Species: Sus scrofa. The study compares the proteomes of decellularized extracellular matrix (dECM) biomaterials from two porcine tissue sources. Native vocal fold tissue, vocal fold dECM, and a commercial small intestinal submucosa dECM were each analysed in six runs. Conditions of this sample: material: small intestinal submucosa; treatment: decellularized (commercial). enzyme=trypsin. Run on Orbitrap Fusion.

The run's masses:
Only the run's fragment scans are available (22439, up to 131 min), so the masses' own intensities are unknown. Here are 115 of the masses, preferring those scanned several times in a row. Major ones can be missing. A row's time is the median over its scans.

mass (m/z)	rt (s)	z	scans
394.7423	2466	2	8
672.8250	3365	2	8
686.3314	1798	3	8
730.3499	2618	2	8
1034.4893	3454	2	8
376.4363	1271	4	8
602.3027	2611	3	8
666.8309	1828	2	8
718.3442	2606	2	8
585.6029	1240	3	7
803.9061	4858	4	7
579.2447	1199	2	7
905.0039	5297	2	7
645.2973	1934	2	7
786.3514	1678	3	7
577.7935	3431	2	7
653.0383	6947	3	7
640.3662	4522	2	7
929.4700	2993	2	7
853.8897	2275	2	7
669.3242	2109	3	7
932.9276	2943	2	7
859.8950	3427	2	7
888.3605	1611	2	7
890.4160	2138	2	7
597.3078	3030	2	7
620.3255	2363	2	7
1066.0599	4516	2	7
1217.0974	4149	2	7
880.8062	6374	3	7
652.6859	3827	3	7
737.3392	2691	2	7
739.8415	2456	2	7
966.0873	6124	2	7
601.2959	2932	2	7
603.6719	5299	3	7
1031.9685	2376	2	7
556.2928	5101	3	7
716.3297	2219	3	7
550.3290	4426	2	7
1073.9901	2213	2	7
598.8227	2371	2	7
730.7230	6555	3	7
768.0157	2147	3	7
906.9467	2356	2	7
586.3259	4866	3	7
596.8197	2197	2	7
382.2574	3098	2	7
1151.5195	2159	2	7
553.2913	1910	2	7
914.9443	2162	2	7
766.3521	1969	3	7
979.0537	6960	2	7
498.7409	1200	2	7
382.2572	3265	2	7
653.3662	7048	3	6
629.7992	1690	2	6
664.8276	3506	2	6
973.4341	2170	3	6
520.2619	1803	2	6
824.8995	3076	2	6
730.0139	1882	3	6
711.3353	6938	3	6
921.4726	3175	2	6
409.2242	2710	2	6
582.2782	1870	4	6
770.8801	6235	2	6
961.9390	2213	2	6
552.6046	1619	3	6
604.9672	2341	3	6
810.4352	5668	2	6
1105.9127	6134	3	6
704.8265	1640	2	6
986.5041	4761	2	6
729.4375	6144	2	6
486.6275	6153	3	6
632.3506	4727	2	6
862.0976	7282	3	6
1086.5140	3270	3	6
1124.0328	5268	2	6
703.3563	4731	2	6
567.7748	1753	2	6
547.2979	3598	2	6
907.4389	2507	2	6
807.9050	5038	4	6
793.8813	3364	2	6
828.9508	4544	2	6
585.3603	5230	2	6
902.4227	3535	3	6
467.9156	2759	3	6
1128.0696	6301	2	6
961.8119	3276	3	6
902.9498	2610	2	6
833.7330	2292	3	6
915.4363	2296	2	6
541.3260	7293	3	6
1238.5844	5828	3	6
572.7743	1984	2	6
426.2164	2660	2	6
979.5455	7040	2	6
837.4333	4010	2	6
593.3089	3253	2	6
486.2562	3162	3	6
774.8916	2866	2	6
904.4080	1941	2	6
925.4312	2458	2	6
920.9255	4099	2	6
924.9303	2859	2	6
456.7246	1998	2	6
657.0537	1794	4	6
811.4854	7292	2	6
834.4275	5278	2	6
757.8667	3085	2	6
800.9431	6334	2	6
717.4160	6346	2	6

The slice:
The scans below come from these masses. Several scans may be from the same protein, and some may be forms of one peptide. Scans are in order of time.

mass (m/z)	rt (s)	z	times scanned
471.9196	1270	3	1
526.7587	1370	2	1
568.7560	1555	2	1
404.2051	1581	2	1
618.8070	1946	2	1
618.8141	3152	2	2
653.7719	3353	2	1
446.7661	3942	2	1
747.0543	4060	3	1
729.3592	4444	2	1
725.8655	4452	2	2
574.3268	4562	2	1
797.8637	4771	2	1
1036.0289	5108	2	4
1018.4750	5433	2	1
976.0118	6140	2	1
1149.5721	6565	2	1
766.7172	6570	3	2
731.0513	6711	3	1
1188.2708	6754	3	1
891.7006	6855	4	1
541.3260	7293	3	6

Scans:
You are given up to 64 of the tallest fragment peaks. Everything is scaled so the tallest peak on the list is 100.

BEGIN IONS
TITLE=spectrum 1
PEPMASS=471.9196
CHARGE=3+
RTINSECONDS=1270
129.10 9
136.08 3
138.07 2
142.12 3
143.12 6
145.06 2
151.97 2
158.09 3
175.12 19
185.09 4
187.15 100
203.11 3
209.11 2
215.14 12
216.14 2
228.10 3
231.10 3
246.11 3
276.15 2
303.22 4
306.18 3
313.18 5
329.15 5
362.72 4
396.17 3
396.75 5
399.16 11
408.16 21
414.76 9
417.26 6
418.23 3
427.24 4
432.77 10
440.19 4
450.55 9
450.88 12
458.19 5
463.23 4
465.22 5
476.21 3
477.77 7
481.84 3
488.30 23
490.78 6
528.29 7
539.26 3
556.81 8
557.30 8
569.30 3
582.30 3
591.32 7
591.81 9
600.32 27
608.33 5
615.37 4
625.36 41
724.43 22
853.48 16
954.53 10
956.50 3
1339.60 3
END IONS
Proposed sequence: TLSGTTEVHANKR (99%)
Protein: Collagen alpha-3(VI) chain (COL6A3, A0A8D0XST9)
Peak assignments:
m/z 175.12: y1
m/z 303.22: y2
m/z 417.26: y3
m/z 488.30: y4
m/z 625.36: y5
m/z 313.18: y5++
m/z 724.43: y6
m/z 362.72: y6++
m/z 853.48: y7
m/z 427.24: y7++
m/z 954.53: y8
m/z 477.77: y8++
m/z 528.29: y9++
m/z 556.81: y10++
m/z 600.32: y11++
m/z 215.14: b2
m/z 158.09: y1-NH3
m/z 608.33: y5-NH3
m/z 418.23: y7-H2O++
m/z 591.32: y11-H2O++
m/z 591.81: y11-NH3++
m/z 187.15: a2
m/z 145.06: SG internal
m/z 185.09: TT-H2O internal
m/z 203.11: TT internal
m/z 209.11: HA internal
m/z 228.10: SGT-H2O internal
m/z 231.10: TE internal
m/z 246.11: SGT internal

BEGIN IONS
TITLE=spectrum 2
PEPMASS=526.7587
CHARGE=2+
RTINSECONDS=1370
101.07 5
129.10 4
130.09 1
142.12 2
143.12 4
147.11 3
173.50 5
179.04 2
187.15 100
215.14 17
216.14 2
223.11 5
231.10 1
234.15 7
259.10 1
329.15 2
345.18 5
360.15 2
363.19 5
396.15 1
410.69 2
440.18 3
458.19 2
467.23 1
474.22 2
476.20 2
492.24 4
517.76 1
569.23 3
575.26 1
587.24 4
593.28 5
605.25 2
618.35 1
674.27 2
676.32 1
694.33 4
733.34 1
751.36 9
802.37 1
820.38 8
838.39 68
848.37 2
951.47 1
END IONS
Proposed sequence: TLSGTTEESK (99%)
Protein: a variant or close relative of Collagen alpha-3(VI) chain (COL6A3, A0A8D0XST9)
Peak assignments:
m/z 147.11: y1
m/z 234.15: y2
m/z 363.19: y3
m/z 492.24: y4
m/z 593.28: y5
m/z 694.33: y6
m/z 751.36: y7
m/z 838.39: y8
m/z 951.47: y9
m/z 215.14: b2
m/z 129.10: y1-H2O
m/z 130.09: y1-NH3
m/z 345.18: y3-H2O
m/z 474.22: y4-H2O
m/z 676.32: y6-H2O
m/z 733.34: y7-H2O
m/z 820.38: y8-H2O
m/z 410.69: y8-H2O++
m/z 467.23: y9-H2O++
m/z 187.15: a2
m/z 517.76: p-H2O++
m/z 231.10: TE internal
m/z 259.10: EE internal
m/z 360.15: TEE internal

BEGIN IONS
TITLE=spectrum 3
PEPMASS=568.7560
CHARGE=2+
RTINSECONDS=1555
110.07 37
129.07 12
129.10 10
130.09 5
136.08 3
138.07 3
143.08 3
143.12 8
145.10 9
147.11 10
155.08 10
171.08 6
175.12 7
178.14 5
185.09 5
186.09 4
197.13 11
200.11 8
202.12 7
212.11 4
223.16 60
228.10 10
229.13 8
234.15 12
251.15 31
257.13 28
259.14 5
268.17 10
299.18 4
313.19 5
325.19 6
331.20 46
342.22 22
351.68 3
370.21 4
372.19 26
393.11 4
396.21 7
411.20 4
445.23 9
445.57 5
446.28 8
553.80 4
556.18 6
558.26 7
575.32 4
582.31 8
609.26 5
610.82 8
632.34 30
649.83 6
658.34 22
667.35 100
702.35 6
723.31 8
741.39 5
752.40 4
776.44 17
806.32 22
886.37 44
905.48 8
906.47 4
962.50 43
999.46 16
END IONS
Proposed sequence: HIYNM(diox)DPSK (90%)
Protein: Laminin subunit alpha-4 (A0A8D0VTD4)
Peak assignments:
m/z 147.11: y1
m/z 234.15: y2
m/z 331.20: y3
m/z 609.26: y5
m/z 723.31: y6
m/z 886.37: y7
m/z 999.46: y8
m/z 251.15: b2
m/z 806.32: b6
m/z 129.10: y1-H2O
m/z 130.09: y1-NH3
m/z 313.19: y3-H2O
m/z 396.21: b3-H2O
m/z 223.16: a2
m/z 393.11: NM(diox)D internal
m/z 556.18: YNM(diox)D internal
m/z 110.07: Imm-H
m/z 136.08: Imm-Y

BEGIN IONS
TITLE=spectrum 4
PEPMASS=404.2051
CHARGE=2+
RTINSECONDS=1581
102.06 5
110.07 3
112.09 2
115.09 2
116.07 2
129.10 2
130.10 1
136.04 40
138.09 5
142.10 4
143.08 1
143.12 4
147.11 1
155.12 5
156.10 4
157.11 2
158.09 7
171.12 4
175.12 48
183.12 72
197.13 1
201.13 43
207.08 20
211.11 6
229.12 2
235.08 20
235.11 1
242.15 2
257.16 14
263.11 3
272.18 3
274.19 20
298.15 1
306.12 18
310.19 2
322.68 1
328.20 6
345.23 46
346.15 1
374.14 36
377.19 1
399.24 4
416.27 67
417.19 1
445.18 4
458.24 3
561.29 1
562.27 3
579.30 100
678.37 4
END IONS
Proposed sequence: EVM(diox)AAVR (90%)
Protein: Collagen alpha-3(VI) chain (COL6A3, A0A8D0XST9)
Peak assignments:
m/z 175.12: y1
m/z 274.19: y2
m/z 345.23: y3
m/z 416.27: y4
m/z 579.30: y5
m/z 678.37: y6
m/z 229.12: b2
m/z 157.11: y1-H2O
m/z 158.09: y1-NH3
m/z 257.16: y2-NH3
m/z 328.20: y3-NH3
m/z 399.24: y4-NH3
m/z 562.27: y5-NH3
m/z 211.11: b2-H2O
m/z 374.14: b3-H2O
m/z 445.18: b4-H2O
m/z 102.06: a1
m/z 201.13: a2
m/z 115.09: AA-CO internal
m/z 143.08: AA internal
m/z 143.12: AV-CO internal
m/z 171.12: AV internal
m/z 207.08: M(diox)A-CO internal
m/z 235.08: M(diox)A internal
m/z 235.11: VM(diox)-CO internal
m/z 242.15: AAV internal
m/z 263.11: VM(diox) internal
m/z 306.12: M(diox)AA internal
m/z 112.09: Imm-R-NH3

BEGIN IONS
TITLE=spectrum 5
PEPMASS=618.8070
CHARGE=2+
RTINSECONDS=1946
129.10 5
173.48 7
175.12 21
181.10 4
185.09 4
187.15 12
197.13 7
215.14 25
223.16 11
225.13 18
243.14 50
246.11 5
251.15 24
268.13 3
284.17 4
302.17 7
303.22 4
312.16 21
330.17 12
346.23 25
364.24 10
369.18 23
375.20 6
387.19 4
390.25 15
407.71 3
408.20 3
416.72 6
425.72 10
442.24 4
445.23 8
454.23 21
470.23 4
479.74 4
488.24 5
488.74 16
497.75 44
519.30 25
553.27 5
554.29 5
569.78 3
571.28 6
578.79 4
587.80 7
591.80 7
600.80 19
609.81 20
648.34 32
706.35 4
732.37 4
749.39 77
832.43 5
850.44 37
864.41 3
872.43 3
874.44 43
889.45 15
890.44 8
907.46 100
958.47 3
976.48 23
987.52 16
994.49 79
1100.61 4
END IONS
Proposed sequence: (fo)-TLSGTTEESKR (85%)
Protein: a variant or close relative of Collagen alpha-3(VI) chain (COL6A3, A0A8D0XST9)
Peak assignments:
m/z 175.12: y1
m/z 303.22: y2
m/z 390.25: y3
m/z 519.30: y4
m/z 648.34: y5
m/z 749.39: y6
m/z 375.20: y6++
m/z 850.44: y7
m/z 425.72: y7++
m/z 907.46: y8
m/z 454.23: y8++
m/z 994.49: y9
m/z 497.75: y9++
m/z 554.29: y10++
m/z 243.14: b2
m/z 330.17: b3
m/z 387.19: b4
m/z 488.24: b5
m/z 832.43: y7-H2O
m/z 416.72: y7-H2O++
m/z 889.45: y8-H2O
m/z 445.23: y8-H2O++
m/z 976.48: y9-H2O
m/z 488.74: y9-H2O++
m/z 225.13: b2-H2O
m/z 312.16: b3-H2O
m/z 369.18: b4-H2O
m/z 470.23: b5-H2O
m/z 571.28: b6-H2O
m/z 215.14: a2
m/z 302.17: a3
m/z 609.81: p-H2O++
m/z 246.11: SGT internal

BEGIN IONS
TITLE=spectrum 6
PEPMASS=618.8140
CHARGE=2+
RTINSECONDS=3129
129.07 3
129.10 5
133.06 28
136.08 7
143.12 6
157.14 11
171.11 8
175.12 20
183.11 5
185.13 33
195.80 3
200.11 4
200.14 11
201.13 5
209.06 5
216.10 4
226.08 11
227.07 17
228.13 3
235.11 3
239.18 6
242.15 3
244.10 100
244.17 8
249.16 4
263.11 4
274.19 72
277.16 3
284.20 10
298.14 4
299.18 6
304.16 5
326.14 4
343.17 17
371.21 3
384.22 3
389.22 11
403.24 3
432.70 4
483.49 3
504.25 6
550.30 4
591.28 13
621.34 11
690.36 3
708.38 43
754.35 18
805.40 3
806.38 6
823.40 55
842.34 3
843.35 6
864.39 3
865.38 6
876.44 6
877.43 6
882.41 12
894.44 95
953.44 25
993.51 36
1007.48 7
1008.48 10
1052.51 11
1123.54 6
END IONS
Proposed sequence: IAVAQYSDN(deam)VR (99%)
Protein: Collagen alpha-3(VI) chain (COL6A3, A0A8D0XST9)
Peak assignments:
m/z 175.12: y1
m/z 274.19: y2
m/z 389.22: y3
m/z 504.25: y4
m/z 591.28: y5
m/z 754.35: y6
m/z 882.41: y7
m/z 953.44: y8
m/z 1052.51: y9
m/z 1123.54: y10
m/z 185.13: b2
m/z 284.20: b3
m/z 864.39: y7-H2O
m/z 865.38: y7-NH3
m/z 432.70: y7-H2O++
m/z 157.14: a2
m/z 242.15: AVA internal
m/z 299.18: VAQ internal
m/z 136.08: Imm-Y

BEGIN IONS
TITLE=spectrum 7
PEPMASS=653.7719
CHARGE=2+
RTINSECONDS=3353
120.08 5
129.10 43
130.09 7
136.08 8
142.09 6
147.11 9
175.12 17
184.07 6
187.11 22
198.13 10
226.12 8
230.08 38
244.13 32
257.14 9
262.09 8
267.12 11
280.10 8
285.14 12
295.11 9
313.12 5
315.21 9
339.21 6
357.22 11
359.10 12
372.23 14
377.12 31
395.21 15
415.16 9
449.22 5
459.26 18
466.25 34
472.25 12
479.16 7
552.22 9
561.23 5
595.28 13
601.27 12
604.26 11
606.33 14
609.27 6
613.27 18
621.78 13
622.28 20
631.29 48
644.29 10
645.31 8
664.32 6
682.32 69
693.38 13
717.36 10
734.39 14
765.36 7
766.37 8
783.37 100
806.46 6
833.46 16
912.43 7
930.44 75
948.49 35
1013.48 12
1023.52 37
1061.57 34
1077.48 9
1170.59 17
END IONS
Proposed sequence: N(deam)NM(ox)FTSEAGYR (70%) / NN(deam)M(ox)FTSEAGYR (30%)
Protein: Collagen alpha-3(VI) chain (COL6A3, A0A8D0XST9)
Peak assignments, assuming the first:
m/z 175.12: y1
m/z 395.21: y3
m/z 466.25: y4
m/z 682.32: y6
m/z 783.37: y7
m/z 930.44: y8
m/z 1077.48: y9
m/z 230.08: b2
m/z 377.12: b3
m/z 449.22: y4-NH3
m/z 664.32: y6-H2O
m/z 765.36: y7-H2O
m/z 912.43: y8-H2O
m/z 1013.48: y9-CH4SO
m/z 313.12: b3-CH4SO
m/z 359.10: b3-H2O
m/z 621.78: p-CH4SO++
m/z 262.09: NM(ox) internal
m/z 267.12: M(ox)F-CO internal
m/z 295.11: M(ox)F internal
m/z 120.08: Imm-F
m/z 136.08: Imm-Y

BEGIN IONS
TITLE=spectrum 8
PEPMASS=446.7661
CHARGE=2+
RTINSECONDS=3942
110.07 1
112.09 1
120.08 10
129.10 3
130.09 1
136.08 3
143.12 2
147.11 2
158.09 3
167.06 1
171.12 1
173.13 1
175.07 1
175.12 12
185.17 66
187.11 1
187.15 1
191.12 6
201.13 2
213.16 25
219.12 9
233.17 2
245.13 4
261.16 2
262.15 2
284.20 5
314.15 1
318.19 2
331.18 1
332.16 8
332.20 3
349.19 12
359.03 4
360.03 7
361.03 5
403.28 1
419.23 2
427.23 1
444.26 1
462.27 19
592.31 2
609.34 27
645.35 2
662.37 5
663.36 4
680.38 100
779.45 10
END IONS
Proposed sequence: LVAFLSSR (99%)
Protein: a variant or close relative of Collagen alpha-3(VI) chain (COL6A3, A0A8D0XST9)
Peak assignments:
m/z 175.12: y1
m/z 262.15: y2
m/z 349.19: y3
m/z 462.27: y4
m/z 609.34: y5
m/z 680.38: y6
m/z 779.45: y7
m/z 213.16: b2
m/z 284.20: b3
m/z 158.09: y1-NH3
m/z 245.13: y2-NH3
m/z 331.18: y3-H2O
m/z 332.16: y3-NH3
m/z 444.26: y4-H2O
m/z 592.31: y5-NH3
m/z 662.37: y6-H2O
m/z 185.17: a2
m/z 143.12: VA-CO internal
m/z 171.12: VA internal
m/z 173.13: LS-CO internal
m/z 175.07: SS internal
m/z 191.12: AF-CO internal
m/z 201.13: LS internal
m/z 219.12: AF internal
m/z 233.17: FL-CO internal
m/z 261.16: FL internal
m/z 318.19: VAF internal
m/z 332.20: AFL internal
m/z 419.23: AFLS internal
m/z 112.09: Imm-R-NH3
m/z 120.08: Imm-F

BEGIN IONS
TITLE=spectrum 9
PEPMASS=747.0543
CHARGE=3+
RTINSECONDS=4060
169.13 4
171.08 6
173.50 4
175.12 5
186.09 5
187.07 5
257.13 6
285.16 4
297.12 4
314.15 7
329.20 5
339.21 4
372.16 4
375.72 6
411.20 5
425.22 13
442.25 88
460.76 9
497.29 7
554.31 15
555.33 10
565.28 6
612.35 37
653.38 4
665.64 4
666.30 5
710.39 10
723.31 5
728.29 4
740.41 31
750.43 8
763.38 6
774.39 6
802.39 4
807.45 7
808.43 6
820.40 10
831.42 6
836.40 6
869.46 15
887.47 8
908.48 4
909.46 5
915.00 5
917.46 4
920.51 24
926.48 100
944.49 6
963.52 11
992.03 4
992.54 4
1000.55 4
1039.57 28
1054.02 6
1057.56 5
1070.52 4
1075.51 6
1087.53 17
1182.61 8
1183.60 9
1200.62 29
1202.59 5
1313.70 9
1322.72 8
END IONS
Proposed sequence: GAQGPPGPTGPP(ox)GLIGEQGIP(ox)GPR (70%)
Protein: a variant or close relative of Collagen alpha-3(VI) chain (COL6A3, A0A8D0XST9), if the peptide is right
Peak assignments:
m/z 175.12: y1
m/z 329.20: y3
m/z 442.25: y4
m/z 555.33: y5
m/z 612.35: y6
m/z 740.41: y7
m/z 869.46: y8
m/z 926.48: y9
m/z 1039.57: y10
m/z 1322.72: y13
m/z 710.39: y14++
m/z 915.00: y19++
m/z 963.52: y20++
m/z 992.03: y21++
m/z 257.13: b3
m/z 314.15: b4
m/z 411.20: b5
m/z 565.28: b7
m/z 763.38: b9
m/z 820.40: b10
m/z 917.46: b11
m/z 1087.53: b13
m/z 1200.62: b14
m/z 1313.70: b15
m/z 425.22: y4-NH3
m/z 908.48: y9-H2O
m/z 909.46: y9-NH3
m/z 297.12: b4-NH3
m/z 802.39: b10-H2O
m/z 1182.61: b14-H2O
m/z 171.08: P(ox)G internal
m/z 186.09: QG internal
m/z 187.07: GE internal
m/z 372.16: GEQG internal
m/z 1183.60: b14-H2O isotope

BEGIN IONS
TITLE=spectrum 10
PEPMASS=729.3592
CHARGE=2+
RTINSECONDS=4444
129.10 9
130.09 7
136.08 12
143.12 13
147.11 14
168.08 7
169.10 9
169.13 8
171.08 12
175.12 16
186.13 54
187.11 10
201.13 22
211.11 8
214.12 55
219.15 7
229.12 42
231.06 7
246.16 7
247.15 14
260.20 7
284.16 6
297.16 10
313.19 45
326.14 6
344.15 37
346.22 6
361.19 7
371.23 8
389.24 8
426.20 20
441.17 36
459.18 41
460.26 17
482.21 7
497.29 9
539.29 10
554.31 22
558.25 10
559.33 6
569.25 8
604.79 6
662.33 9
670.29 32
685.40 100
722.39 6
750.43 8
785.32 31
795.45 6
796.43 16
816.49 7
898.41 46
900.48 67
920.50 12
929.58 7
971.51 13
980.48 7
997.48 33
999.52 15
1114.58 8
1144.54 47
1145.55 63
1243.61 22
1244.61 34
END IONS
Proposed sequence: (fo)-SLDDVSQPAQELK (65%) / S(fo)LDDVSQPAQELK (20%)
Protein: a variant or close relative of Collagen alpha-3(VI) chain (COL6A3, A0A8D0XST9)
Peak assignments, assuming the first:
m/z 147.11: y1
m/z 260.20: y2
m/z 389.24: y3
m/z 685.40: y6
m/z 900.48: y8
m/z 1114.58: y10
m/z 229.12: b2
m/z 344.15: b3
m/z 459.18: b4
m/z 558.25: b5
m/z 129.10: y1-H2O
m/z 130.09: y1-NH3
m/z 371.23: y3-H2O
m/z 795.45: y7-H2O
m/z 796.43: y7-NH3
m/z 211.11: b2-H2O
m/z 326.14: b3-H2O
m/z 441.17: b4-H2O
m/z 201.13: a2
m/z 297.16: QPA internal
m/z 426.20: PAQE internal
m/z 539.29: PAQEL internal

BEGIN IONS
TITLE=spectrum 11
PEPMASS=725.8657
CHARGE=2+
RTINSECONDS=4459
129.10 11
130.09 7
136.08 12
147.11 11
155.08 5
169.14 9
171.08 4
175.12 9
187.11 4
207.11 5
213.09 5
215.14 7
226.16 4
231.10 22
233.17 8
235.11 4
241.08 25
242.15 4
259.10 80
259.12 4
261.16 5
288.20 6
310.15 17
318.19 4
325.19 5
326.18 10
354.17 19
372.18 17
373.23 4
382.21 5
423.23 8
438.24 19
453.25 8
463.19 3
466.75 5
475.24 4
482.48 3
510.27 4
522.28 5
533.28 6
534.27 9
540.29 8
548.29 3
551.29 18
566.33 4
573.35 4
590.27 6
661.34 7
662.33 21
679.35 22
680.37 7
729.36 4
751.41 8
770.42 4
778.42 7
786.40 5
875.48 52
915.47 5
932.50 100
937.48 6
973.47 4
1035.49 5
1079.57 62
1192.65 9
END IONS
Proposed sequence: EEIFGPVQQIM(diox)K (90%)
Protein: Aldehyde dehydrogenase 1A1 (A0A8D1TNV3)
Peak assignments:
m/z 147.11: y1
m/z 310.15: y2
m/z 423.23: y3
m/z 551.29: y4
m/z 679.35: y5
m/z 778.42: y6
m/z 875.48: y7
m/z 438.24: y7++
m/z 932.50: y8
m/z 466.75: y8++
m/z 1079.57: y9
m/z 540.29: y9++
m/z 1192.65: y10
m/z 661.34: y11++
m/z 259.10: b2
m/z 372.18: b3
m/z 129.10: y1-H2O
m/z 130.09: y1-NH3
m/z 533.28: y4-H2O
m/z 534.27: y4-NH3
m/z 662.33: y5-NH3
m/z 915.47: y8-NH3
m/z 241.08: b2-H2O
m/z 354.17: b3-H2O
m/z 231.10: a2
m/z 155.08: GP internal
m/z 233.17: IF-CO internal
m/z 242.15: QI internal
m/z 261.16: IF internal
m/z 318.19: IFG internal
m/z 325.19: PVQ internal
m/z 382.21: GPVQ internal
m/z 453.25: PVQQ internal

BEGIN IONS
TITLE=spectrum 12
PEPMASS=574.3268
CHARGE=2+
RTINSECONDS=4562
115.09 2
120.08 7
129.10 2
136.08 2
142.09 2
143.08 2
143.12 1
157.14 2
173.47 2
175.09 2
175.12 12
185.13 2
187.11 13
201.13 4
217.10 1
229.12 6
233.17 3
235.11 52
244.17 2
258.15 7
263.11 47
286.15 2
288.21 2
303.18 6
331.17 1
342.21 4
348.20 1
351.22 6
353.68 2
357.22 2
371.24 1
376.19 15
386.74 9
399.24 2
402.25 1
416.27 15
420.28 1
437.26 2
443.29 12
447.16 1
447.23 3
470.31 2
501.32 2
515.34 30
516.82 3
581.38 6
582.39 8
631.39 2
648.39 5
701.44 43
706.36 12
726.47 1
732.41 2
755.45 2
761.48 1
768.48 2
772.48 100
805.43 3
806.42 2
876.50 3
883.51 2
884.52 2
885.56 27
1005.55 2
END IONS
Proposed sequence: DFIAK(cm)VIQR (75%)
Protein: Collagen alpha-3(VI) chain (COL6A3, A0A8D0XST9), if the peptide is right
Peak assignments:
m/z 175.12: y1
m/z 303.18: y2
m/z 416.27: y3
m/z 515.34: y4
m/z 701.44: y5
m/z 351.22: y5++
m/z 772.48: y6
m/z 386.74: y6++
m/z 885.56: y7
m/z 443.29: y7++
m/z 516.82: y8++
m/z 263.11: b2
m/z 376.19: b3
m/z 447.23: b4
m/z 732.41: b6
m/z 286.15: y2-NH3
m/z 399.24: y3-NH3
m/z 755.45: y6-NH3
m/z 235.11: a2
m/z 348.20: a3
m/z 157.14: IA-CO internal
m/z 185.13: IA internal
m/z 258.15: AK(cm) internal
m/z 357.22: AK(cm)V internal
m/z 371.24: IAK(cm) internal
m/z 470.31: IAK(cm)V internal
m/z 120.08: Imm-F

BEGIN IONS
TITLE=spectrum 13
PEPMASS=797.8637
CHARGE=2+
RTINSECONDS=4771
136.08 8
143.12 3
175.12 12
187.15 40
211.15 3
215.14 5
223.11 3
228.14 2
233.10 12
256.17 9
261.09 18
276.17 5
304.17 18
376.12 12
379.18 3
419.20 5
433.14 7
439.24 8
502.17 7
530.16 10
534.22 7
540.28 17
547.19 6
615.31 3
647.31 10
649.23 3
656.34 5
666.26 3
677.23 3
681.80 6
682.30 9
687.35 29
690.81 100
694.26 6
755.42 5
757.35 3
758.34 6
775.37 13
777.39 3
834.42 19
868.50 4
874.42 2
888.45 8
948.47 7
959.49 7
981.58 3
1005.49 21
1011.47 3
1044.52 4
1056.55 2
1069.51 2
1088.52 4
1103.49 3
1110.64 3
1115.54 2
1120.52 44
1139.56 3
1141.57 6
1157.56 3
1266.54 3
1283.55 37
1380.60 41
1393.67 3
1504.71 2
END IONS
Proposed sequence: TIPM(diox)DGNFFTYTR (90%)
Protein: Aldehyde dehydrogenase 1A1 (A0A8D1TNV3)
Peak assignments:
m/z 175.12: y1
m/z 276.17: y2
m/z 439.24: y3
m/z 540.28: y4
m/z 687.35: y5
m/z 834.42: y6
m/z 948.47: y7
m/z 1005.49: y8
m/z 1120.52: y9
m/z 1283.55: y10
m/z 1380.60: y11
m/z 690.81: y11++
m/z 215.14: b2
m/z 1103.49: y9-NH3
m/z 681.80: y11-H2O++
m/z 682.30: y11-NH3++
m/z 187.15: a2
m/z 211.15: IP internal
m/z 233.10: PM(diox)-CO internal
m/z 261.09: PM(diox) internal
m/z 376.12: PM(diox)D internal
m/z 433.14: PM(diox)DG internal
m/z 547.19: PM(diox)DGN internal
m/z 694.26: PM(diox)DGNF internal
m/z 136.08: Imm-Y

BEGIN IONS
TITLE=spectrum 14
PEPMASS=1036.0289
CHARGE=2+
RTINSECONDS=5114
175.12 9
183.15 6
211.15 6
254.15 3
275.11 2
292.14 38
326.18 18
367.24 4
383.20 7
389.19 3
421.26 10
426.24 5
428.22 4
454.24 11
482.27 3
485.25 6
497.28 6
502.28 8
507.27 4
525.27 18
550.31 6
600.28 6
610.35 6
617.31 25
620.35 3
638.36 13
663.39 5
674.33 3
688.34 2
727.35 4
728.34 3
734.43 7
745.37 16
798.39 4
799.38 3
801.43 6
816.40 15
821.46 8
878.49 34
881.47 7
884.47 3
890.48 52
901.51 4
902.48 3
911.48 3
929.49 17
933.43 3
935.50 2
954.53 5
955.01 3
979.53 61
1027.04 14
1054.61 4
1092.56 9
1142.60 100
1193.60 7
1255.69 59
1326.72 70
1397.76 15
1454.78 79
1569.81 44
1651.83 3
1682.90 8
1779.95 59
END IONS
Proposed sequence: M(diox)KPLDGAALYTGSALEFVR (85%)
Protein: Collagen alpha-3(VI) chain (COL6A3, A0A8D0XST9)
Peak assignments:
m/z 175.12: y1
m/z 421.26: y3
m/z 550.31: y4
m/z 663.39: y5
m/z 734.43: y6
m/z 821.46: y7
m/z 878.49: y8
m/z 979.53: y9
m/z 1142.60: y10
m/z 1255.69: y11
m/z 1326.72: y12
m/z 1397.76: y13
m/z 1454.78: y14
m/z 1569.81: y15
m/z 1682.90: y16
m/z 1779.95: y17
m/z 890.48: y17++
m/z 954.53: y18++
m/z 292.14: b2
m/z 389.19: b3
m/z 502.28: b4
m/z 617.31: b5
m/z 674.33: b6
m/z 745.37: b7
m/z 816.40: b8
m/z 929.49: b9
m/z 1092.56: b10
m/z 1193.60: b11
m/z 881.47: y17-H2O++
m/z 275.11: b2-NH3
m/z 485.25: b4-NH3
m/z 600.28: b5-NH3
m/z 727.35: b7-H2O
m/z 728.34: b7-NH3
m/z 798.39: b8-H2O
m/z 911.48: b9-H2O
m/z 1027.04: p-H2O++
m/z 183.15: PL-CO internal
m/z 211.15: PL internal
m/z 326.18: PLD internal
m/z 383.20: PLDG internal
m/z 454.24: PLDGA internal
m/z 525.27: PLDGAA internal

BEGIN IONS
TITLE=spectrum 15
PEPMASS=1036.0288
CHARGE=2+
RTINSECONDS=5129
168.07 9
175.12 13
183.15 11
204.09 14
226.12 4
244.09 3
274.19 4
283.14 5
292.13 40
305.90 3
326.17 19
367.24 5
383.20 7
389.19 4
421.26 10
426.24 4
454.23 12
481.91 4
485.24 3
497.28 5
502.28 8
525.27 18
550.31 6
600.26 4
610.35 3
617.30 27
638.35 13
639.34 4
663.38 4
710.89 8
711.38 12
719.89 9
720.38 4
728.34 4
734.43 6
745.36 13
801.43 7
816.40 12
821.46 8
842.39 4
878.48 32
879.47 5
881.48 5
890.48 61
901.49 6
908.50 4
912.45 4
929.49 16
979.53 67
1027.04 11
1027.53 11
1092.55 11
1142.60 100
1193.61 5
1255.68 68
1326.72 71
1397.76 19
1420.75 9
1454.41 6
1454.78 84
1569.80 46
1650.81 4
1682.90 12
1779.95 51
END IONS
Same precursor as scan 14 and at about the same time. Shared peaks include scan 14's y11, y12, y13, y14, y15, y16, y17 and y17++.
Proposed sequence: M(diox)KPLDGAALYTGSALEFVR (80%)
Protein: Collagen alpha-3(VI) chain (COL6A3, A0A8D0XST9), if the peptide is right
Peak assignments:
m/z 175.12: y1
m/z 274.19: y2
m/z 421.26: y3
m/z 550.31: y4
m/z 734.43: y6
m/z 821.46: y7
m/z 878.48: y8
m/z 979.53: y9
m/z 1142.60: y10
m/z 1255.68: y11
m/z 1326.72: y12
m/z 1397.76: y13
m/z 1454.78: y14
m/z 1569.80: y15
m/z 1682.90: y16
m/z 1779.95: y17
m/z 890.48: y17++
m/z 292.13: b2
m/z 389.19: b3
m/z 502.28: b4
m/z 617.30: b5
m/z 745.36: b7
m/z 816.40: b8
m/z 929.49: b9
m/z 1092.55: b10
m/z 1193.61: b11
m/z 1650.81: b16
m/z 881.48: y17-H2O++
m/z 485.24: b4-NH3
m/z 728.34: b7-NH3
m/z 901.49: a9
m/z 1027.04: p-H2O++
m/z 1027.53: p-NH3++
m/z 244.09: DGA internal
m/z 326.17: PLD internal
m/z 454.23: PLDGA internal
m/z 525.27: PLDGAA internal

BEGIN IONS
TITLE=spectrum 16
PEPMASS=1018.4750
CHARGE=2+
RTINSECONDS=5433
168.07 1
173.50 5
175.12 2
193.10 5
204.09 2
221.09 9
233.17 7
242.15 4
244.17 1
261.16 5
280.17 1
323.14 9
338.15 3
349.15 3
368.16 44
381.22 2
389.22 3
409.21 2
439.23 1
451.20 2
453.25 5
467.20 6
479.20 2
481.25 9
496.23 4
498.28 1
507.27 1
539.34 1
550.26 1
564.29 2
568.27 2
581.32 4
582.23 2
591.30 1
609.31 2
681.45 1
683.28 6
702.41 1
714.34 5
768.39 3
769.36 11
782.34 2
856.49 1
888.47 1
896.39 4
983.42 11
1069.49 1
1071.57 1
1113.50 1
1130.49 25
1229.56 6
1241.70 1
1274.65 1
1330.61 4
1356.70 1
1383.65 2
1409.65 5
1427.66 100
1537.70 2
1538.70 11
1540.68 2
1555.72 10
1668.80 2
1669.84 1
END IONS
Proposed sequence: GYFIQPTVFSNVTDEM(diox)R (90%)
Protein: Aldehyde dehydrogenase 1A1 (A0A8D1TNV3)
Peak assignments:
m/z 175.12: y1
m/z 338.15: y2
m/z 467.20: y3
m/z 582.23: y4
m/z 683.28: y5
m/z 782.34: y6
m/z 896.39: y7
m/z 983.42: y8
m/z 1130.49: y9
m/z 1229.56: y10
m/z 1330.61: y11
m/z 1427.66: y12
m/z 714.34: y12++
m/z 1555.72: y13
m/z 1668.80: y14
m/z 221.09: b2
m/z 368.16: b3
m/z 481.25: b4
m/z 609.31: b5
m/z 1409.65: y12-H2O
m/z 1537.70: y13-H2O
m/z 1538.70: y13-NH3
m/z 769.36: y13-H2O++
m/z 591.30: b5-H2O
m/z 888.47: b8-H2O
m/z 193.10: a2
m/z 453.25: a4
m/z 581.32: a5
m/z 233.17: FI-CO internal
m/z 242.15: IQ internal
m/z 261.16: FI internal
m/z 349.15: FSN internal
m/z 389.22: FIQ internal

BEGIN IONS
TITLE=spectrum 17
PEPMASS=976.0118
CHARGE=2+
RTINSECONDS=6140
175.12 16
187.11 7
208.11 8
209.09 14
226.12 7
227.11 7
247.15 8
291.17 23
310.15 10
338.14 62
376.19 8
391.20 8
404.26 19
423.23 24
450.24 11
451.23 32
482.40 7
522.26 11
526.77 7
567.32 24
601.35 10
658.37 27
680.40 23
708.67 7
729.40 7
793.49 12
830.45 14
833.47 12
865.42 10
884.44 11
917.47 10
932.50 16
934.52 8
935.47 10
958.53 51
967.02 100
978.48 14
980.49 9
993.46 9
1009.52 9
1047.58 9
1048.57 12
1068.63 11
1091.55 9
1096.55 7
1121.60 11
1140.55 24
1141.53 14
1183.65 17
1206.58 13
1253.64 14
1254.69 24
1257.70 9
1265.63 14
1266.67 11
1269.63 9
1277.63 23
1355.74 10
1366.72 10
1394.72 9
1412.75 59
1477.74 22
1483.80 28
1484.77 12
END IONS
Proposed sequence: QPELAGTADQFILYLGSK (99%)
Protein: Laminin subunit alpha-4 (A0A8D0VTD4)
Peak assignments:
m/z 291.17: y3
m/z 404.26: y4
m/z 567.32: y5
m/z 680.40: y6
m/z 793.49: y7
m/z 1068.63: y9
m/z 1183.65: y10
m/z 1254.69: y11
m/z 1355.74: y12
m/z 1412.75: y13
m/z 1483.80: y14
m/z 226.12: b2
m/z 208.11: b2-H2O
m/z 209.09: b2-NH3
m/z 338.14: b3-NH3
m/z 450.24: b4-H2O
m/z 451.23: b4-NH3
m/z 522.26: b5-NH3
m/z 865.42: b9-H2O
m/z 1140.55: b11-H2O
m/z 1141.53: b11-NH3
m/z 1253.64: b12-H2O
m/z 1366.72: b13-H2O
m/z 967.02: p-H2O++
m/z 227.11: PE internal

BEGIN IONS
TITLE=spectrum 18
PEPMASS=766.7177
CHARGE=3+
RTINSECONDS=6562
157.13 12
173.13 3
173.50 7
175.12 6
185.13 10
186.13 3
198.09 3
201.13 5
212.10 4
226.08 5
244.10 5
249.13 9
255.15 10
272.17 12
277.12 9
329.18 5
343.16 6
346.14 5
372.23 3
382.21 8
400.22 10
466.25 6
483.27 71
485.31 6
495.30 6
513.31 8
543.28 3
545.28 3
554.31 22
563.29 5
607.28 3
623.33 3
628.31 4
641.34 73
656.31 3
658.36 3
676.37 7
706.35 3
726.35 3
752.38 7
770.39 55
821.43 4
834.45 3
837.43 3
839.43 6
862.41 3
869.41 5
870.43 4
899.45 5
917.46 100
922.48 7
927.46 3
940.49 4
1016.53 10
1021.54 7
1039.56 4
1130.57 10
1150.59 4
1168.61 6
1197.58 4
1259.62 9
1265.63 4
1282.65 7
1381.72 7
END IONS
Proposed sequence: ALGSAIYYTVENVFESAPNPR (99%)
Protein: a variant or close relative of Collagen alpha-3(VI) chain (COL6A3, A0A8D0XST9)
Peak assignments:
m/z 175.12: y1
m/z 272.17: y2
m/z 483.27: y4
m/z 554.31: y5
m/z 641.34: y6
m/z 770.39: y7
m/z 917.46: y8
m/z 1016.53: y9
m/z 1130.57: y10
m/z 1259.62: y11
m/z 185.13: b2
m/z 329.18: b4
m/z 400.22: b5
m/z 513.31: b6
m/z 676.37: b7
m/z 839.43: b8
m/z 940.49: b9
m/z 1039.56: b10
m/z 1168.61: b11
m/z 1282.65: b12
m/z 1381.72: b13
m/z 255.15: y2-NH3
m/z 466.25: y4-NH3
m/z 623.33: y6-H2O
m/z 752.38: y7-H2O
m/z 899.45: y8-H2O
m/z 382.21: b5-H2O
m/z 495.30: b6-H2O
m/z 658.36: b7-H2O
m/z 821.43: b8-H2O
m/z 922.48: b9-H2O
m/z 1021.54: b10-H2O
m/z 1150.59: b11-H2O
m/z 1265.63: b12-NH3
m/z 157.13: a2
m/z 372.23: a5
m/z 485.31: a6
m/z 173.13: TV-CO internal
m/z 201.13: TV internal
m/z 212.10: PN internal
m/z 226.08: EN-H2O internal
m/z 244.10: EN internal
m/z 249.13: FE-CO internal
m/z 277.12: FE internal
m/z 343.16: VEN internal

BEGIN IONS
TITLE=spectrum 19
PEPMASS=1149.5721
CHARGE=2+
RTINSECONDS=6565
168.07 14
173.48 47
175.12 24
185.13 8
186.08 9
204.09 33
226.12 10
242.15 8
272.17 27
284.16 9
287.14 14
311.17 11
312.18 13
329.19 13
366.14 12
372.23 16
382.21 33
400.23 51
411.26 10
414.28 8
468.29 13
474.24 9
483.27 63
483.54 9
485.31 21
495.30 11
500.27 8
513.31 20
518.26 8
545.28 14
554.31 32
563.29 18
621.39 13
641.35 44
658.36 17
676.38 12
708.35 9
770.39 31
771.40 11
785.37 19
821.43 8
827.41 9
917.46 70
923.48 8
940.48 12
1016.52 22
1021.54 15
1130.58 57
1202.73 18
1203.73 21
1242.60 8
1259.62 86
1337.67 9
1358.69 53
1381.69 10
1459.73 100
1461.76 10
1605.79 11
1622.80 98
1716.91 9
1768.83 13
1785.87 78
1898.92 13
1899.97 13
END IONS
Same neutral mass as scan 18, at another charge and at about the same time. Recurring here: that scan's y4, y5, y6, y7, y8, y9, y10 and y11.
Proposed sequence: ALGSAIYYTVENVFESAPNPR (99%)
Protein: a variant or close relative of Collagen alpha-3(VI) chain (COL6A3, A0A8D0XST9)
Peak assignments:
m/z 175.12: y1
m/z 272.17: y2
m/z 483.27: y4
m/z 554.31: y5
m/z 641.35: y6
m/z 770.39: y7
m/z 917.46: y8
m/z 1016.52: y9
m/z 1130.58: y10
m/z 1259.62: y11
m/z 1358.69: y12
m/z 1459.73: y13
m/z 1622.80: y14
m/z 1785.87: y15
m/z 185.13: b2
m/z 242.15: b3
m/z 329.19: b4
m/z 400.23: b5
m/z 513.31: b6
m/z 676.38: b7
m/z 940.48: b9
m/z 1242.60: y11-NH3
m/z 1605.79: y14-NH3
m/z 1768.83: y15-NH3
m/z 311.17: b4-H2O
m/z 382.21: b5-H2O
m/z 495.30: b6-H2O
m/z 658.36: b7-H2O
m/z 821.43: b8-H2O
m/z 1021.54: b10-H2O
m/z 372.23: a5
m/z 485.31: a6

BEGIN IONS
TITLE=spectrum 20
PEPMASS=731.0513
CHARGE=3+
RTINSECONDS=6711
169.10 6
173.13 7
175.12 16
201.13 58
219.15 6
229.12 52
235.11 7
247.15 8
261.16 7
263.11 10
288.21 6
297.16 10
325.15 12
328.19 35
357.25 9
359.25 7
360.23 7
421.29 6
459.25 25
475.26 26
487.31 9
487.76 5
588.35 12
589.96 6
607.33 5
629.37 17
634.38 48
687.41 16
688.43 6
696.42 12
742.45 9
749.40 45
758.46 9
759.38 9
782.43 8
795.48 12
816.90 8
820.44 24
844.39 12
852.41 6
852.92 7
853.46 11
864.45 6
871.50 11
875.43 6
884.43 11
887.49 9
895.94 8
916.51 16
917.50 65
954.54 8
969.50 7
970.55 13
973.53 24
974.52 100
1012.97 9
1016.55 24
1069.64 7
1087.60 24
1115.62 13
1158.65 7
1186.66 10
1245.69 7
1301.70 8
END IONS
Proposed sequence: DIVFLVDGSSALGPAN(deam)FQAIR (99%)
Protein: Collagen alpha-3(VI) chain (COL6A3, A0A8D0XST9)
Peak assignments:
m/z 175.12: y1
m/z 288.21: y2
m/z 359.25: y3
m/z 487.31: y4
m/z 634.38: y5
m/z 749.40: y6
m/z 820.44: y7
m/z 917.50: y8
m/z 459.25: y8++
m/z 974.52: y9
m/z 487.76: y9++
m/z 1087.60: y10
m/z 1158.65: y11
m/z 229.12: b2
m/z 328.19: b3
m/z 475.26: b4
m/z 588.35: b5
m/z 687.41: b6
m/z 201.13: a2
m/z 169.10: PA internal
m/z 219.15: VF-CO internal
m/z 235.11: N(deam)F-CO internal
m/z 247.15: VF internal
m/z 261.16: FL internal
m/z 263.11: N(deam)F internal
m/z 360.23: IVF internal

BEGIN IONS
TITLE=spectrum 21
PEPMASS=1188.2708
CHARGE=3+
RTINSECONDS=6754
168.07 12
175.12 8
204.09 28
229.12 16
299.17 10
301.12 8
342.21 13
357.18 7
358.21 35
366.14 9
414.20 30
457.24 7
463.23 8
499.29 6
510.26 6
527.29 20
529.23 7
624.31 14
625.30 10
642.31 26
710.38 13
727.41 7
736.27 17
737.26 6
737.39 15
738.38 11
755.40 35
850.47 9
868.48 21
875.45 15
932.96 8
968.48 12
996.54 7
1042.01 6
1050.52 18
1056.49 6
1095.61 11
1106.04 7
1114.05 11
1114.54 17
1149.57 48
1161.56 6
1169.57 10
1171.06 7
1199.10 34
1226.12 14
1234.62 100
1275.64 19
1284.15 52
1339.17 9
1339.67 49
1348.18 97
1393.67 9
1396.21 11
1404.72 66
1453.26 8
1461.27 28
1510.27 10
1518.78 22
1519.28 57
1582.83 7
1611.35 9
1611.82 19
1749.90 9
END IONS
Proposed sequence: LDIGQDLIQVAVAQYADTVRPEFYFNTHPNK (99%)
Protein: Collagen alpha-3(VI) chain (COL6A3, A0A8D0XST9)
Peak assignments:
m/z 358.21: y3
m/z 1393.67: y11
m/z 1749.90: y14
m/z 875.45: y14++
m/z 932.96: y15++
m/z 968.48: y16++
m/z 1114.05: y18++
m/z 1149.57: y19++
m/z 1199.10: y20++
m/z 1234.62: y21++
m/z 1284.15: y22++
m/z 1348.18: y23++
m/z 1404.72: y24++
m/z 1461.27: y25++
m/z 1518.78: y26++
m/z 229.12: b2
m/z 342.21: b3
m/z 527.29: b5
m/z 642.31: b6
m/z 755.40: b7
m/z 868.48: b8
m/z 996.54: b9
m/z 1095.61: b10
m/z 1275.64: y22-NH3++
m/z 1339.17: y23-H2O++
m/z 1339.67: y23-NH3++
m/z 1396.21: y24-NH3++
m/z 1510.27: y26-NH3++
m/z 510.26: b5-NH3
m/z 624.31: b6-H2O
m/z 737.39: b7-H2O
m/z 738.38: b7-NH3
m/z 499.29: a5
m/z 299.17: IGQ internal
m/z 301.12: GQD internal
m/z 357.18: QDL internal
m/z 414.20: DIGQ internal
m/z 1114.54: y18++ isotope
m/z 1519.28: y26++ isotope

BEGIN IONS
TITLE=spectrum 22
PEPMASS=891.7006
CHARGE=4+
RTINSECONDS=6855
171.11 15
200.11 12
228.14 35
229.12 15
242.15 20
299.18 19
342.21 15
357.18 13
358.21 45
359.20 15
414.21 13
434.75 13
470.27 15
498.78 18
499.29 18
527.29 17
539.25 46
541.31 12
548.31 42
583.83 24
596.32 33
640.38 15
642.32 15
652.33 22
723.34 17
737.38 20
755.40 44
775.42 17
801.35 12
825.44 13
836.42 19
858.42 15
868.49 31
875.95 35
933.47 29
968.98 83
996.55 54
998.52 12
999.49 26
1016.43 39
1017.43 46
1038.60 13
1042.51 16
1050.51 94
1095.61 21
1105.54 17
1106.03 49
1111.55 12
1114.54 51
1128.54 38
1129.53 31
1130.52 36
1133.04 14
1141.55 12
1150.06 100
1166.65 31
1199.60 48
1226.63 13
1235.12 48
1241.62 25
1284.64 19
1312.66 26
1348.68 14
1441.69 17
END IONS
Relative to scan 21, this peptide measures about 0.98 Da heavier. Shared peaks include that scan's b3, b5, b6, b7, b8, b9, b10 and y3. Moved by the same mass, divided by the ion's charge: scan 21's y14++ to 875.95, y15++ to 933.47, y16++ to 968.98, y18++ to 1114.54, y19++ to 1150.06.
Proposed sequence: LDIGQDLIQVAVAQYADTVRPEFYFN(deam)THPNK (95%)
Protein: Collagen alpha-3(VI) chain (COL6A3, A0A8D0XST9)
Peak assignments:
m/z 358.21: y3
m/z 596.32: y5
m/z 858.42: y7
m/z 875.95: y14++
m/z 933.47: y15++
m/z 968.98: y16++
m/z 1050.51: y17++
m/z 1114.54: y18++
m/z 1150.06: y19++
m/z 1199.60: y20++
m/z 1235.12: y21++
m/z 1284.64: y22++
m/z 1348.68: y23++
m/z 229.12: b2
m/z 342.21: b3
m/z 527.29: b5
m/z 642.32: b6
m/z 755.40: b7
m/z 868.49: b8
m/z 996.55: b9
m/z 1095.61: b10
m/z 1166.65: b11
m/z 1105.54: y18-H2O++
m/z 1106.03: y18-NH3++
m/z 1141.55: y19-NH3++
m/z 737.38: b7-H2O
m/z 171.11: IG internal
m/z 200.11: AQ internal
m/z 228.14: QV internal
m/z 242.15: IQ internal
m/z 299.18: IGQ internal
m/z 357.18: QDL internal
m/z 414.21: DIGQ internal

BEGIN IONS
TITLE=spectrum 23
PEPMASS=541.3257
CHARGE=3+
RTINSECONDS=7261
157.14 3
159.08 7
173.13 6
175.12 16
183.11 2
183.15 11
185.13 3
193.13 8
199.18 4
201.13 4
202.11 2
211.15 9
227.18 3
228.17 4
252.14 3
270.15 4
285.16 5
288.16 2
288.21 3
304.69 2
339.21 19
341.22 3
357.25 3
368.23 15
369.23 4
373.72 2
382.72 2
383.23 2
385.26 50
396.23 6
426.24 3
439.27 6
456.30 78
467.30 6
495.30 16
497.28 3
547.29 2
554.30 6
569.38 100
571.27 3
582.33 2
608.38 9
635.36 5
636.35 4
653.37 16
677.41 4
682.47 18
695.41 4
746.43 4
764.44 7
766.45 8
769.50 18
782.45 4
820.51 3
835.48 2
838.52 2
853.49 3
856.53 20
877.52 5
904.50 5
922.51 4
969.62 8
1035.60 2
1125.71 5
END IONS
Proposed sequence: ASPLQGVLSSLLAPLR (99%)
Protein: Collagen alpha-3(VI) chain (COL6A3, A0A8D0XST9)
Peak assignments:
m/z 175.12: y1
m/z 288.21: y2
m/z 385.26: y3
m/z 193.13: y3++
m/z 456.30: y4
m/z 569.38: y5
m/z 682.47: y6
m/z 769.50: y7
m/z 856.53: y8
m/z 969.62: y9
m/z 1125.71: y11
m/z 159.08: b2
m/z 497.28: b5
m/z 554.30: b6
m/z 653.37: b7
m/z 766.45: b8
m/z 853.49: b9
m/z 368.23: y3-NH3
m/z 439.27: y4-NH3
m/z 838.52: y8-H2O
m/z 635.36: b7-H2O
m/z 835.48: b9-H2O
m/z 922.51: b10-H2O
m/z 1035.60: b11-H2O
m/z 157.14: LA-CO internal
m/z 173.13: LS-CO internal
m/z 183.11: LS-H2O internal
m/z 183.15: PL-CO internal
m/z 185.13: LA internal
m/z 199.18: LL-CO internal
m/z 201.13: LS internal
m/z 211.15: PL internal
m/z 227.18: LL internal
m/z 270.15: LSS-H2O internal
m/z 285.16: QGV internal
m/z 288.16: LSS internal
m/z 339.21: PLQ internal
m/z 396.23: PLQG internal
m/z 426.24: SPLQ internal
m/z 495.30: PLQGV internal
m/z 608.38: PLQGVL internal

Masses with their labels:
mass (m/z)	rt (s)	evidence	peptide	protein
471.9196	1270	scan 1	TLSGTTEVHANKR	COL6A3
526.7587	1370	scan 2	TLSGTTEESK	a variant or close relative of COL6A3
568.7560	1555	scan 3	HIYNM(diox)DPSK	Laminin subunit alpha-4 (A0A8D0VTD4)
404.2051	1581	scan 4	EVM(diox)AAVR	COL6A3
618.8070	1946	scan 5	(fo)-TLSGTTEESKR	a variant or close relative of COL6A3
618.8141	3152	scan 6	IAVAQYSDN(deam)VR	COL6A3
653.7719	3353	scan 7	N(deam)NM(ox)FTSEAGYR (site uncertain)	COL6A3
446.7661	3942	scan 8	LVAFLSSR	a variant or close relative of COL6A3
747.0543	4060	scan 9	GAQGPPGPTGPP(ox)GLIGEQGIP(ox)GPR (uncertain)	a variant or close relative of COL6A3, if the peptide is right
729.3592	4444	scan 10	(fo)-SLDDVSQPAQELK (site uncertain)	a variant or close relative of COL6A3
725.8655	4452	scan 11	EEIFGPVQQIM(diox)K	Aldehyde dehydrogenase 1A1 (A0A8D1TNV3)
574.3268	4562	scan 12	DFIAK(cm)VIQR (uncertain)	COL6A3, if the peptide is right
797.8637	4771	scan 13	TIPM(diox)DGNFFTYTR	Aldehyde dehydrogenase 1A1 (A0A8D1TNV3)
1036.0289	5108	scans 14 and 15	M(diox)KPLDGAALYTGSALEFVR	COL6A3
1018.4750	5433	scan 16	GYFIQPTVFSNVTDEM(diox)R	Aldehyde dehydrogenase 1A1 (A0A8D1TNV3)
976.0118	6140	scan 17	QPELAGTADQFILYLGSK	Laminin subunit alpha-4 (A0A8D0VTD4)
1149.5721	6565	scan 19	ALGSAIYYTVENVFESAPNPR	a variant or close relative of COL6A3
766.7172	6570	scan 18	ALGSAIYYTVENVFESAPNPR	a variant or close relative of COL6A3
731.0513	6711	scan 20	DIVFLVDGSSALGPAN(deam)FQAIR	COL6A3
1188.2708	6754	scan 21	LDIGQDLIQVAVAQYADTVRPEFYFNTHPNK	COL6A3
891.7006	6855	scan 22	LDIGQDLIQVAVAQYADTVRPEFYFN(deam)THPNK	COL6A3
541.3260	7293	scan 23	ASPLQGVLSSLLAPLR	COL6A3

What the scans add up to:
- Scans 1, 2, 4, 5, 6, 7, 8, 10, 14, 18, 19, 20, 21, 22 and 23: 13 peptides of Collagen alpha-3(VI) chain (COL6A3, A0A8D0XST9) or of its close relatives. Scans 9, 12 and 15 may belong here too.
- Scans 3 and 17: 2 peptides of Laminin subunit alpha-4 (A0A8D0VTD4). These scans cover residues 865-882 and 1017-1025 of its 1817 residues.
- Scans 11, 13 and 16: 3 peptides of Aldehyde dehydrogenase 1A1 (A0A8D1TNV3). These scans cover residues 150-162, 385-401 and 405-416 of its 507 residues.